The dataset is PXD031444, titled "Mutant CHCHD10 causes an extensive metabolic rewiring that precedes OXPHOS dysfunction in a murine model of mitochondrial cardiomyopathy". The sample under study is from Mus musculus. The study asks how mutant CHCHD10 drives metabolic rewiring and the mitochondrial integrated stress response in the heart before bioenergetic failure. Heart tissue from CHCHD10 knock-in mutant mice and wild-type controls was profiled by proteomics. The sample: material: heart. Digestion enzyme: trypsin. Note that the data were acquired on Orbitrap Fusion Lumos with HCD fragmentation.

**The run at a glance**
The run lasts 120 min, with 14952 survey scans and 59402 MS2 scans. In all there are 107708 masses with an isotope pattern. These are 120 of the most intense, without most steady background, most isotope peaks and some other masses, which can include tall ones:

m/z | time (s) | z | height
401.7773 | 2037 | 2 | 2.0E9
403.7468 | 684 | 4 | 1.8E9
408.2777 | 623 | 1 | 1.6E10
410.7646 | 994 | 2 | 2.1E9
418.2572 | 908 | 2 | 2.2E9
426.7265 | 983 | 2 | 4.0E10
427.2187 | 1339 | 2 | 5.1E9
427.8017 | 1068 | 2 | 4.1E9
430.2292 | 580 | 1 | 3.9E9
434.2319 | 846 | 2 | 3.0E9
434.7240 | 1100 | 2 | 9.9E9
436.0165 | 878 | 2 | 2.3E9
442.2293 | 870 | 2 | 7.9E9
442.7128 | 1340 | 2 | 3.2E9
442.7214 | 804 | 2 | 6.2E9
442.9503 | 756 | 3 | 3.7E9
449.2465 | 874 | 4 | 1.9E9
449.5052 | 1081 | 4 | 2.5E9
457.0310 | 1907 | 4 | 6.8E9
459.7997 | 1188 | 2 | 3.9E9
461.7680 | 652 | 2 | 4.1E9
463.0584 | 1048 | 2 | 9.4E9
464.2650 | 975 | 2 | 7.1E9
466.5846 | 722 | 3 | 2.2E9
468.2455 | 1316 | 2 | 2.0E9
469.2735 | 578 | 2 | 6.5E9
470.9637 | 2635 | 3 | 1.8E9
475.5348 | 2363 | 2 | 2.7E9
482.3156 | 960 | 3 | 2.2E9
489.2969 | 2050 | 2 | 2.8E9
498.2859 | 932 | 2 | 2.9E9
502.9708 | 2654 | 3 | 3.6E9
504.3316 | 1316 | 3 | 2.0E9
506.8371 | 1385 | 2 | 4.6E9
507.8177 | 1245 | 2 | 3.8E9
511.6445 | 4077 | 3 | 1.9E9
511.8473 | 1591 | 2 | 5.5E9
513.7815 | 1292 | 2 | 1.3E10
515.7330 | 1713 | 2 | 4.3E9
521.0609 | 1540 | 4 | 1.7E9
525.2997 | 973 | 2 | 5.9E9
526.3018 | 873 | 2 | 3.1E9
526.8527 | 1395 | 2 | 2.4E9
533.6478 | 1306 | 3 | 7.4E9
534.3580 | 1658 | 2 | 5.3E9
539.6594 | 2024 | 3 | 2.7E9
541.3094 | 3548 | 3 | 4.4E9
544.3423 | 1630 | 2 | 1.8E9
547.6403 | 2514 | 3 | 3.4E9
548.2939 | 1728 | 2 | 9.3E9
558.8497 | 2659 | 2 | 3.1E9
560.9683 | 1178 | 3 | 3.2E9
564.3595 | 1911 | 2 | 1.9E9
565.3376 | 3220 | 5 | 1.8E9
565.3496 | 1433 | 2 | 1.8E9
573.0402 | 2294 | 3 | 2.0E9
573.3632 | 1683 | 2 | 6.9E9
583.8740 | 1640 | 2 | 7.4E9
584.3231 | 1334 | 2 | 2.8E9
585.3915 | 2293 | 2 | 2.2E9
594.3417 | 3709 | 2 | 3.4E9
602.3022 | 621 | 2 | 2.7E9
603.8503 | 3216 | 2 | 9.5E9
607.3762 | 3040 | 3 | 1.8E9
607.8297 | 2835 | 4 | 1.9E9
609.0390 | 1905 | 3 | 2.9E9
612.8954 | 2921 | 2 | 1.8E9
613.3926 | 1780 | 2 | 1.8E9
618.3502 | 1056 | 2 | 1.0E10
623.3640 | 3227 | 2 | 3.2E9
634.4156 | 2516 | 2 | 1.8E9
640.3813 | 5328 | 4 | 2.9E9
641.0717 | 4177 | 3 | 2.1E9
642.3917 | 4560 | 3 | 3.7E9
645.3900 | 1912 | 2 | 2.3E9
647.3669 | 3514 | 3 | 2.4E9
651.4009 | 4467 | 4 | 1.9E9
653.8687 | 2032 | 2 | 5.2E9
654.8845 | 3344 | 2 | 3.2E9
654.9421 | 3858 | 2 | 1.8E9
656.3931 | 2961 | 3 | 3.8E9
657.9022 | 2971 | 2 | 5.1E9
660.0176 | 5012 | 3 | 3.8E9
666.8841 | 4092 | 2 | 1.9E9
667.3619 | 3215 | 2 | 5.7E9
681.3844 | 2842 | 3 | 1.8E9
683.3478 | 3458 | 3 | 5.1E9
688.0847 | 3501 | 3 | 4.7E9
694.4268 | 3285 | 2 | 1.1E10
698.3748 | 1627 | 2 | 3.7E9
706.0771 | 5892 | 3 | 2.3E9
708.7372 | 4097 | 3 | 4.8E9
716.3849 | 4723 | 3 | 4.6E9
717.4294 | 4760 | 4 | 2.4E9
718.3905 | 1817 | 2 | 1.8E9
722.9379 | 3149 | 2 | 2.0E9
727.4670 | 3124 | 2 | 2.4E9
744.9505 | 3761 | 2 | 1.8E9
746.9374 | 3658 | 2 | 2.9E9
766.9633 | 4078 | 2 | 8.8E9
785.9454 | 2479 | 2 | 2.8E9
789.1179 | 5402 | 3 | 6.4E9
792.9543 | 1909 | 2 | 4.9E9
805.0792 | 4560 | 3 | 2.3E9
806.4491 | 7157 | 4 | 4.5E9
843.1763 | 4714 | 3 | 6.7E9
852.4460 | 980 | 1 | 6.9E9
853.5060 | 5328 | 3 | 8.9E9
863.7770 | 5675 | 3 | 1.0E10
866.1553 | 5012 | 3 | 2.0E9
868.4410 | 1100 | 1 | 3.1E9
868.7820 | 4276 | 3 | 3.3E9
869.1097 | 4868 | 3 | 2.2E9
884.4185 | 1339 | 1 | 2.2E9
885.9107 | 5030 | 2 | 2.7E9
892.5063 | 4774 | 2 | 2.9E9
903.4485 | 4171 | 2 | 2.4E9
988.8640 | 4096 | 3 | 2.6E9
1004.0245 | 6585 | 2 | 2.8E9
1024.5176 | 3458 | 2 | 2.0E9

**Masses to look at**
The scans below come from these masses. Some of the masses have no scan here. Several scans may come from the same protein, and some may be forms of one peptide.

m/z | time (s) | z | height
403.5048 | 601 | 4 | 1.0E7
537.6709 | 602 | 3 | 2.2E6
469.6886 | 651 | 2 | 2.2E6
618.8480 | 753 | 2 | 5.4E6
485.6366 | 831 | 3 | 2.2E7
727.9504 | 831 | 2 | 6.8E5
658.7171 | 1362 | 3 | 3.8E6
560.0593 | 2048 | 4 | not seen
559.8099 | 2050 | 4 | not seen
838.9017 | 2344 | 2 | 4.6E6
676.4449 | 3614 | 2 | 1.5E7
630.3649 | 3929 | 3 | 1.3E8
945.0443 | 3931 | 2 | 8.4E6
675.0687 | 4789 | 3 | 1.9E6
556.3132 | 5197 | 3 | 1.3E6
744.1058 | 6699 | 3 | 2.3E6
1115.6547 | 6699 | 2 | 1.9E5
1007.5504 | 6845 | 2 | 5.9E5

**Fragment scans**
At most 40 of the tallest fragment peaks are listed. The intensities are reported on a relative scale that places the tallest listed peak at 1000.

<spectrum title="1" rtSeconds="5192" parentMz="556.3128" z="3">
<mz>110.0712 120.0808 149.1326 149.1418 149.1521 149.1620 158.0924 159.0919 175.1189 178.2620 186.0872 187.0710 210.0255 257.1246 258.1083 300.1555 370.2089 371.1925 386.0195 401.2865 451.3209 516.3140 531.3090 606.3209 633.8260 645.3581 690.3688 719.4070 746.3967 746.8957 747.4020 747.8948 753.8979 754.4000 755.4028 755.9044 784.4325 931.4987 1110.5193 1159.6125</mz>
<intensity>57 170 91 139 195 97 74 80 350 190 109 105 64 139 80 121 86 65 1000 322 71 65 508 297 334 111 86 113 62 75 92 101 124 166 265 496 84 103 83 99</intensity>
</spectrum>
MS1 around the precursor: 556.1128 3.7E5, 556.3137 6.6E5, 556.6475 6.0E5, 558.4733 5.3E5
First choice: [+304.2071]-WDLFREDLLR
Match confidence: 99%
Fragment matches:
- 120.0808: F immonium
- 158.0924: y(1)-NH3
- 159.0919: W immonium
- 175.1189: y(1)
- 401.2865: y(3)
- 516.3140: y(4)
- 531.3090: y(8)²⁺
- 606.3209: b(2)
- 633.8260: b(7)²⁺
- 645.3581: y(5)
- 690.3688: b(8)²⁺
- 719.4070: b(3)
- 784.4325: y(6)-NH3
- 931.4987: y(7)-NH3
- 1159.6125: y(9)-NH3

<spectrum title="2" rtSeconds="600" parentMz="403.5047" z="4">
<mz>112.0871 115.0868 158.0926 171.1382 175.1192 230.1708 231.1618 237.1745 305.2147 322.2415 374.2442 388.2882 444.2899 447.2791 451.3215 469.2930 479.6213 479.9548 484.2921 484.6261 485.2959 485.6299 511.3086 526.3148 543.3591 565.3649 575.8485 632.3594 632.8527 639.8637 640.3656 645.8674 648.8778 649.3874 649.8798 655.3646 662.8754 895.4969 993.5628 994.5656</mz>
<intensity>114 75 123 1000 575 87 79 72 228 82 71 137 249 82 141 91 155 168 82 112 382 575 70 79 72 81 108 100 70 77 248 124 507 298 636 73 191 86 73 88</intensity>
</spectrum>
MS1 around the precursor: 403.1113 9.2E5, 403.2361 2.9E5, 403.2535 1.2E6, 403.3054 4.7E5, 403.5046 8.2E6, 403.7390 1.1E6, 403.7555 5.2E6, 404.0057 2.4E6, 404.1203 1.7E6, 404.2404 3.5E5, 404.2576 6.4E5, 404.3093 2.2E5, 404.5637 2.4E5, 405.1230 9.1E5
First choice: [+304.2071]-RVNTTQK[+304.2071]R
Match confidence: 90%
Fragment matches:
- 112.0871: R-NH3 immonium
- 158.0926: y(1)-NH3
- 175.1192: y(1)
- 231.1618: b(1)²⁺
- 305.2147: cleaved tag
- 469.2930: y(5)²⁺
- 526.3148: y(6)²⁺
- 543.3591: b(2)-NH3
- 575.8485: y(7)²⁺

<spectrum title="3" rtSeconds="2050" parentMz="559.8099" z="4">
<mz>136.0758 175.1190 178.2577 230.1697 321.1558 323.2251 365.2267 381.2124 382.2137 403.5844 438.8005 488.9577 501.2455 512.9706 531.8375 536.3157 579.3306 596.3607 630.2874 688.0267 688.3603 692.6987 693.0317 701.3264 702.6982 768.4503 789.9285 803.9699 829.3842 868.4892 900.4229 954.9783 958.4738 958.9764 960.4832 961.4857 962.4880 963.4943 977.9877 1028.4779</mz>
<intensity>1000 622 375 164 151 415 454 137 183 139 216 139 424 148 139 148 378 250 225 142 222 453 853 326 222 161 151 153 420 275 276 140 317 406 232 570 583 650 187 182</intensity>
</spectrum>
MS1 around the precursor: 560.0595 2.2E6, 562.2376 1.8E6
First choice: [+304.2071]-RK[+304.2071]WEQAGAAEYYR
Match confidence: 99%
Fragment matches:
- 136.0758: Y immonium
- 175.1190: y(1)
- 321.1558: y(2)-NH3
- 403.5844: b(4)³⁺
- 438.8005: b(2)-NH3²⁺
- 488.9577: b(7)³⁺
- 501.2455: y(3)
- 531.8375: b(3)-NH3²⁺
- 536.3157: b(9)³⁺
- 579.3306: b(10)³⁺
- 596.3607: b(4)-NH3²⁺
- 630.2874: y(4)
- 701.3264: y(5)
- 768.4503: b(8)²⁺
- 803.9699: b(9)²⁺
- 829.3842: y(7)
- 868.4892: b(10)²⁺
- 900.4229: y(8)
- 1028.4779: y(9)

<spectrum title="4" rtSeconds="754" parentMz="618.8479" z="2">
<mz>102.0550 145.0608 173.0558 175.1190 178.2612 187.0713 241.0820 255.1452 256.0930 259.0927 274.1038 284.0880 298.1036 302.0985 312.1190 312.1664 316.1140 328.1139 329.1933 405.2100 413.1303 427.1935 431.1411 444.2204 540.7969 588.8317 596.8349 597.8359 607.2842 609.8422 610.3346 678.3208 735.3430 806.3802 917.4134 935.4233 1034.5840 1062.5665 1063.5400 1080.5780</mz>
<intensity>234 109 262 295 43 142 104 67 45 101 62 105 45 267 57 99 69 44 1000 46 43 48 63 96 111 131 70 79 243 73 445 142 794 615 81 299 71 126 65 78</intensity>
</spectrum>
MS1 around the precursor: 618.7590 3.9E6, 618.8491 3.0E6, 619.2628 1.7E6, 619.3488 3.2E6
First choice: [+304.2071]-LREETER
Match confidence: 70%
Fragment matches:
- 102.0550: E immonium
- 175.1190: y(1)
- 405.2100: y(3)
- 609.8422: precursor-H2O²⁺
- 610.3346: precursor-NH3²⁺
- 1034.5840: a(6)
- 1062.5665: b(6)

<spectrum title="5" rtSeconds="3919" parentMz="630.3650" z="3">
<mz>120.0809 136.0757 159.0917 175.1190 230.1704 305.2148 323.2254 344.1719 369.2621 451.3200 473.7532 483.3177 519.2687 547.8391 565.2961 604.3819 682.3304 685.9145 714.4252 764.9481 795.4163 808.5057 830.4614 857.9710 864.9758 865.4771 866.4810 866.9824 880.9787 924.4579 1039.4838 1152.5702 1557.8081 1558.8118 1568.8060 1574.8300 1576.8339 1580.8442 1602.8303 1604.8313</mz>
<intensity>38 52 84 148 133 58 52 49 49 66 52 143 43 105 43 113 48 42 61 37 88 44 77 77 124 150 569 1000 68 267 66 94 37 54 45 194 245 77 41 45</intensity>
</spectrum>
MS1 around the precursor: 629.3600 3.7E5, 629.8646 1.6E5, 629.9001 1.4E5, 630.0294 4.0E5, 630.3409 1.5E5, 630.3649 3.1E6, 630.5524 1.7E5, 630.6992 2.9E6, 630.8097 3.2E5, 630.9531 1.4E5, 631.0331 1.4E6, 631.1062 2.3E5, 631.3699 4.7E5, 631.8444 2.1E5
First choice: [+304.2071]-K[+304.2071]LDELYGTWR
Match confidence: 99%
Fragment matches:
- 136.0757: Y immonium
- 159.0917: W immonium
- 175.1190: y(1)
- 305.2148: cleaved tag
- 344.1719: y(2)-NH3
- 369.2621: b(1)²⁺
- 483.3177: b(3)²⁺
- 519.2687: y(4)
- 547.8391: b(4)²⁺
- 604.3819: b(5)²⁺
- 682.3304: y(5)
- 685.9145: b(6)²⁺
- 714.4252: b(7)²⁺
- 764.9481: b(8)²⁺
- 795.4163: y(6)
- 924.4579: y(7)
- 1039.4838: y(8)
- 1152.5702: y(9)

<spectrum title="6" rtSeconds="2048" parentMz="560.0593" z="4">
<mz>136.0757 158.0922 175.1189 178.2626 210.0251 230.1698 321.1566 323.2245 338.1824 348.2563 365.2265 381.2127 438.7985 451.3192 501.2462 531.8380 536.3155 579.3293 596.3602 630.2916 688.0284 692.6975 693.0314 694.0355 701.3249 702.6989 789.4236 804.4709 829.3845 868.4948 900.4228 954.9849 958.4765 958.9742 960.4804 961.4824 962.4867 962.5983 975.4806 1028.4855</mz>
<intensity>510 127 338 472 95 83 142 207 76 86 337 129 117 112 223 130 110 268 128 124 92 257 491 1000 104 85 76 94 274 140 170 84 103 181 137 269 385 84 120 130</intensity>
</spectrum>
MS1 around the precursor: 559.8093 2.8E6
First choice: [+304.2071]-RK[+304.2071]WEQAGAAEYYR via the M+1 peak
Match confidence: 99%
Fragment matches:
- 136.0757: Y immonium
- 158.0922: y(1)-NH3
- 175.1189: y(1)
- 321.1566: y(2)-NH3
- 338.1824: y(2)
- 438.7985: b(2)-NH3²⁺
- 501.2462: y(3)
- 531.8380: b(3)-NH3²⁺
- 536.3155: b(9)³⁺
- 579.3293: b(10)³⁺
- 596.3602: b(4)-NH3²⁺
- 630.2916: y(4)
- 701.3249: y(5)
- 829.3845: y(7)
- 868.4948: b(10)²⁺
- 900.4228: y(8)
- 1028.4855: y(9)

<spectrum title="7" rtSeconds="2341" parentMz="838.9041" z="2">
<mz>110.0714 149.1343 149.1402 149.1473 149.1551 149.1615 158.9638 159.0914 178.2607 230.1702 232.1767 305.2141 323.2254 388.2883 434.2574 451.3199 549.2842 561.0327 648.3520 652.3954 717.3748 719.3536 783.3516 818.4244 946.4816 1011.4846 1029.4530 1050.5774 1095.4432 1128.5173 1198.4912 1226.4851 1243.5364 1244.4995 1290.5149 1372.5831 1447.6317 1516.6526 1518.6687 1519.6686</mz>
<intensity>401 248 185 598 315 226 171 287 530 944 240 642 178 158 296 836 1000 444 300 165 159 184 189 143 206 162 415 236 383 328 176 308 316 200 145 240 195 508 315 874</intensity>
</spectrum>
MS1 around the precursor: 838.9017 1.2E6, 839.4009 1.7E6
First choice: unassigned

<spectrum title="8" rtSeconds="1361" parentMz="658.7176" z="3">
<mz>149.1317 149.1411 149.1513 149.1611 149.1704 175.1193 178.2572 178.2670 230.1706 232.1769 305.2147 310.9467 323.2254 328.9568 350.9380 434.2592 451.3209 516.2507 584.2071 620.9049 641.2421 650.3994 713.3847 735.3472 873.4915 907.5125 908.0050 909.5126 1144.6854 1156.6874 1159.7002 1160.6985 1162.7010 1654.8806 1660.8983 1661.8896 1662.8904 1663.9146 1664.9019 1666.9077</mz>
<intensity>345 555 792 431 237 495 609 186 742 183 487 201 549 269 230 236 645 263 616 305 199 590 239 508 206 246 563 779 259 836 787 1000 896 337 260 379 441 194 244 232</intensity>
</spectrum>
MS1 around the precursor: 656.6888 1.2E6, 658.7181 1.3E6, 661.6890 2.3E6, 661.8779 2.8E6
First choice: [+304.2071]-EGEDQK[+304.2071]EVK[+304.2071]
Match confidence: 90%
Fragment matches:
- 305.2147: cleaved tag
- 434.2592: b(1)
- 451.3209: y(1)
- 735.3472: b(4)

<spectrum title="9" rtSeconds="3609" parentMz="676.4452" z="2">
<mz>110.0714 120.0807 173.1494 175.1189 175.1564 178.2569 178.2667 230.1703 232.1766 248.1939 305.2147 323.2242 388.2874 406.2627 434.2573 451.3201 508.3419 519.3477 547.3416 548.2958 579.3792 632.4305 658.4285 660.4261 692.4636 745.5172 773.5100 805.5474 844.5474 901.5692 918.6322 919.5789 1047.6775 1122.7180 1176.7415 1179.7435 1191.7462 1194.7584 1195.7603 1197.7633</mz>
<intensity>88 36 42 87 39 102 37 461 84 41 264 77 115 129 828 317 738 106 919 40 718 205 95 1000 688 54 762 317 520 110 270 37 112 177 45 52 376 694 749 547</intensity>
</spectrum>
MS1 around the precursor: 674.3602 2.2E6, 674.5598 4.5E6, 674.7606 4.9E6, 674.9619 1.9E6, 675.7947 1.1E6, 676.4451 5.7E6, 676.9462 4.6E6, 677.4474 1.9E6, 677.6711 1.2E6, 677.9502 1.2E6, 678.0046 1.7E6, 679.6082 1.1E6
First choice: [+304.2071]-ELILAGK[+304.2071]
Match confidence: 95%
Fragment matches:
- 305.2147: cleaved tag
- 406.2627: a(1)
- 434.2573: b(1)
- 451.3201: y(1)
- 508.3419: y(2)
- 519.3477: a(2)
- 547.3416: b(2)
- 579.3792: y(3)
- 632.4305: a(3)
- 660.4261: b(3)
- 692.4636: y(4)
- 745.5172: a(4)
- 773.5100: b(4)
- 805.5474: y(5)
- 844.5474: b(5)
- 901.5692: b(6)
- 918.6322: y(6)

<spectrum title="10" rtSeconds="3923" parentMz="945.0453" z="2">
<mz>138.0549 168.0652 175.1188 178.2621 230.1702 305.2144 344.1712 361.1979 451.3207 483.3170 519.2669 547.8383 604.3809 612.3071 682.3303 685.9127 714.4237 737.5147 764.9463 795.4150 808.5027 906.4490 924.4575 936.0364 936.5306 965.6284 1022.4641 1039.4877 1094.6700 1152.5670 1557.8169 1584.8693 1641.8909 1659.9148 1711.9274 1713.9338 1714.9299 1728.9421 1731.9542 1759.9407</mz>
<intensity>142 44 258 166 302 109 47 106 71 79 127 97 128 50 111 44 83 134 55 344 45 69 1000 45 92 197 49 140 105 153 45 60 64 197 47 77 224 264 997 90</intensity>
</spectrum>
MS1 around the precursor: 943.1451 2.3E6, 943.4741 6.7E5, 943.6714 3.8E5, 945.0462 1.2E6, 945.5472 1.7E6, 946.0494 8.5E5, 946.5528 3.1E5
Same neutral mass as scan 5, in a different charge state and at about the same time. Recurring here: scan 5's b(8)²⁺, y(1), y(4), y(5), y(6), y(7), y(8) and y(9).
First choice: [+304.2071]-K[+304.2071]LDELYGTWR
Match confidence: 99%
Fragment matches:
- 175.1188: y(1)
- 305.2144: cleaved tag
- 344.1712: y(2)-NH3
- 361.1979: y(2)
- 519.2669: y(4)
- 604.3809: b(5)²⁺
- 682.3303: y(5)
- 685.9127: b(6)²⁺
- 714.4237: b(7)²⁺
- 737.5147: b(1)
- 764.9463: b(8)²⁺
- 795.4150: y(6)
- 906.4490: y(7)-H2O
- 924.4575: y(7)
- 936.0364: precursor-H2O²⁺
- 936.5306: precursor-NH3²⁺
- 965.6284: b(3)
- 1022.4641: y(8)-NH3
- 1039.4877: y(8)
- 1094.6700: b(4)
- 1152.5670: y(9)

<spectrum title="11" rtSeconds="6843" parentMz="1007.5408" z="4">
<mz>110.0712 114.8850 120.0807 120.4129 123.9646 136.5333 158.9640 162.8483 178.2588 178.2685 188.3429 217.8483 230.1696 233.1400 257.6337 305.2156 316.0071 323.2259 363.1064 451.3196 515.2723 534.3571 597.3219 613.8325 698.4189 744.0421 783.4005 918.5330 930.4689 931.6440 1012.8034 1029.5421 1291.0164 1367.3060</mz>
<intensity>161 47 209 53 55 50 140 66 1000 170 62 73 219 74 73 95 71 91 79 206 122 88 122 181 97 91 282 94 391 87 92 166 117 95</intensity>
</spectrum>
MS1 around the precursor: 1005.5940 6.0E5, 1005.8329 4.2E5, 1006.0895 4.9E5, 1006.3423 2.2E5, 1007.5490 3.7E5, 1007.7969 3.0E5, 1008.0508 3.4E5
First choice: [+304.2071]-EYWFVLTAESLSWYK[+304.2071]DEEEK[+304.2071]EK[+304.2071] via the M+1 peak
Match confidence: 60%
Fragment matches:
- 120.0807: F immonium
- 305.2156: cleaved tag
- 451.3196: y(1)
- 597.3219: b(2)
- 783.4005: b(3)
- 930.4689: b(4)
- 1029.5421: b(5)

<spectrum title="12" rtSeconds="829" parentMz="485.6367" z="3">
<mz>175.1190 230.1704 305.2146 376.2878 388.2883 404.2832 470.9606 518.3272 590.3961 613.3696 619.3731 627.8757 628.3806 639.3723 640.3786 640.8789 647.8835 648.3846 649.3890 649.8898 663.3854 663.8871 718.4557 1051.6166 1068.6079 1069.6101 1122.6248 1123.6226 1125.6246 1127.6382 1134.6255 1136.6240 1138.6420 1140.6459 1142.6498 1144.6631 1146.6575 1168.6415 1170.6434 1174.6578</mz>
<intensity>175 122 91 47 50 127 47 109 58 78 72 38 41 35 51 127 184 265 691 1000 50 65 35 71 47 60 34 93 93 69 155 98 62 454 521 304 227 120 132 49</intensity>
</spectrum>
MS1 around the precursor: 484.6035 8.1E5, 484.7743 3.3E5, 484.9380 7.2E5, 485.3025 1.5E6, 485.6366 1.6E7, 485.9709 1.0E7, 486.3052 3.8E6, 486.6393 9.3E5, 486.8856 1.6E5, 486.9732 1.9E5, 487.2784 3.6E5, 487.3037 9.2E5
First choice: [+304.2071]-VNTTQK[+304.2071]R
Match confidence: 90%
Fragment matches:
- 175.1190: y(1)
- 305.2146: cleaved tag
- 376.2878: a(1)
- 404.2832: b(1)
- 518.3272: b(2)
- 590.3961: y(2)-NH3
- 619.3731: b(3)
- 718.4557: y(3)-NH3
- 1051.6166: y(6)

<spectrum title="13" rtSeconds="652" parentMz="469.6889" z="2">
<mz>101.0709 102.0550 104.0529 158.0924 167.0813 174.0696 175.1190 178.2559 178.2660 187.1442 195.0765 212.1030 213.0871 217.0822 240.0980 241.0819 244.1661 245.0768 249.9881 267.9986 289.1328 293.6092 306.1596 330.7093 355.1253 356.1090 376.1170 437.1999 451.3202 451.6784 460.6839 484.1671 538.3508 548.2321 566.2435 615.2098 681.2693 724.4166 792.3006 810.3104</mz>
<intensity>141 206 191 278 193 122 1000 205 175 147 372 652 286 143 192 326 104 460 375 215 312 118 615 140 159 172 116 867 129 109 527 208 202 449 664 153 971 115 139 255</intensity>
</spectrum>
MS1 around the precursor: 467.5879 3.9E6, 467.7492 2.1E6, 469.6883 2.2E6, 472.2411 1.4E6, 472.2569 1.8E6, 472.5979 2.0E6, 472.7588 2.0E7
First choice: unassigned

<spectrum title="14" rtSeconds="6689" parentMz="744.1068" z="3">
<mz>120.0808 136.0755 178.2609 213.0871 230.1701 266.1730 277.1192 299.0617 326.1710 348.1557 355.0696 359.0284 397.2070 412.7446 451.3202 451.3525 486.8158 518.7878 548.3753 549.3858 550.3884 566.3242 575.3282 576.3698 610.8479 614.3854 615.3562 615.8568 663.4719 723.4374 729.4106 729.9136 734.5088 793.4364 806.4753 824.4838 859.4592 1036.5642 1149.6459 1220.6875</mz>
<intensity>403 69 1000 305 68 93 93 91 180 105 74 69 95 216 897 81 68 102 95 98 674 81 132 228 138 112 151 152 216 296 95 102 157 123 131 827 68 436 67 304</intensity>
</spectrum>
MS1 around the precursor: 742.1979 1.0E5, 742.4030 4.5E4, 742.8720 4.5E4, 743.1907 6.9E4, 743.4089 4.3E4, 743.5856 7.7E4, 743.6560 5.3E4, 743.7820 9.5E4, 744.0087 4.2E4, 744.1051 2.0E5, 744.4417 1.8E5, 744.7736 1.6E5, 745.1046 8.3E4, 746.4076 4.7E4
First choice: [+304.2071]-TGLFTPDLAFEAIVK[+304.2071]
Match confidence: 99%
Fragment matches:
- 120.0808: F immonium
- 213.0871: int(PD)
- 277.1192: int(FE)
- 326.1710: int(PDL)
- 348.1557: int(AFE)
- 397.2070: int(PDLA)
- 451.3202: y(1)
- 548.3753: a(3)
- 550.3884: y(2)
- 576.3698: b(3)
- 663.4719: y(3)
- 723.4374: b(4)
- 734.5088: y(4)
- 806.4753: b(5)-H2O
- 824.4838: b(5)
- 1036.5642: b(7)
- 1149.6459: b(8)
- 1220.6875: b(9)

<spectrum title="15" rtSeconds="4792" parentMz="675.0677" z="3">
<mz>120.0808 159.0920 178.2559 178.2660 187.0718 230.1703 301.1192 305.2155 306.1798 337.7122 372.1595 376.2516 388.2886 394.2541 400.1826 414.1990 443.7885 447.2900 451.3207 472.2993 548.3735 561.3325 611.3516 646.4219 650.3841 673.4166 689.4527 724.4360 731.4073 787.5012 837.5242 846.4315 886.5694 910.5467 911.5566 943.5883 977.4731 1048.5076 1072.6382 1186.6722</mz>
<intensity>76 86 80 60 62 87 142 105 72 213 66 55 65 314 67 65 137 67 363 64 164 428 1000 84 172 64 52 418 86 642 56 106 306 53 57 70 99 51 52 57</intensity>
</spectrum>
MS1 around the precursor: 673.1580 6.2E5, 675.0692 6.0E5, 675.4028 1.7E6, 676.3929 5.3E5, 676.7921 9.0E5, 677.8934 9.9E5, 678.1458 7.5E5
First choice: [+304.2071]-AANILVGENLIC[+57.0215]K[+304.2071]
Match confidence: 99%
Fragment matches:
- 187.0718: int(GE)
- 305.2155: cleaved tag
- 306.1798: y(2)²⁺
- 376.2516: b(1)
- 400.1826: int(VGEN)
- 414.1990: int(GENL)
- 447.2900: b(2)
- 451.3207: y(1)
- 561.3325: b(3)
- 611.3516: y(2)
- 724.4360: y(3)
- 787.5012: b(5)
- 837.5242: y(4)
- 886.5694: b(6)
- 943.5883: b(7)
- 1072.6382: b(8)
- 1186.6722: b(9)

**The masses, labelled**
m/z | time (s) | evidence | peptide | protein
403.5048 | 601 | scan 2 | [+304.2071]-RVNTTQK[+304.2071]R | Rpl4
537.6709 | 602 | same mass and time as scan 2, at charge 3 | [+304.2071]-RVNTTQK[+304.2071]R | Rpl4
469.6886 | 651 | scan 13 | unknown | -
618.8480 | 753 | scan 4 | [+304.2071]-LREETER (uncertain) | Dnm2, if the peptide is right
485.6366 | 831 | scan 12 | [+304.2071]-VNTTQK[+304.2071]R | Rpl4
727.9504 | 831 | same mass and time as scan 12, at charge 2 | [+304.2071]-VNTTQK[+304.2071]R | Rpl4
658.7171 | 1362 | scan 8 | [+304.2071]-EGEDQK[+304.2071]EVK[+304.2071] | Dctn4
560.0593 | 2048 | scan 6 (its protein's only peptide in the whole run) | [+304.2071]-RK[+304.2071]WEQAGAAEYYR via the M+1 peak | H2-L (or a close relative) (rests on one peptide)
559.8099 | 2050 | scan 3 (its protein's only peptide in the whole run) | [+304.2071]-RK[+304.2071]WEQAGAAEYYR | H2-L (or a close relative) (rests on one peptide)
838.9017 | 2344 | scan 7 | unknown | -
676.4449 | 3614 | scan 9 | [+304.2071]-ELILAGK[+304.2071] | Dctn4 (or a close relative)
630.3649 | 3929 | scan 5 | [+304.2071]-K[+304.2071]LDELYGTWR | Rpl4
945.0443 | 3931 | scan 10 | [+304.2071]-K[+304.2071]LDELYGTWR | Rpl4
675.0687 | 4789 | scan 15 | [+304.2071]-AANILVGENLIC[+57.0215]K[+304.2071] | Yes1
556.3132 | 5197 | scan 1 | [+304.2071]-WDLFREDLLR | Poglut1
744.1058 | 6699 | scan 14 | [+304.2071]-TGLFTPDLAFEAIVK[+304.2071] | Dnm2
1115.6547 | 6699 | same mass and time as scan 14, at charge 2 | [+304.2071]-TGLFTPDLAFEAIVK[+304.2071] | Dnm2
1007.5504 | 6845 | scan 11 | [+304.2071]-EYWFVLTAESLSWYK[+304.2071]DEEEK[+304.2071]EK[+304.2071] via the M+1 peak (uncertain) | Dnm2, if the peptide is right

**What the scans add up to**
- Scans 2, 5, 10 and 12: 3 peptides of Large ribosomal subunit protein uL4 (Rpl4, Q9D8E6). These scans cover residues 114-121 and 259-268 of its 419 residues.
- Scans 8 and 9: 2 peptides of Dynactin subunit 4 (Dctn4, Q8CBY8). These scans cover residues 214-222 and 371-377 of its 467 residues. 1 of the peptides could also come from a close relative.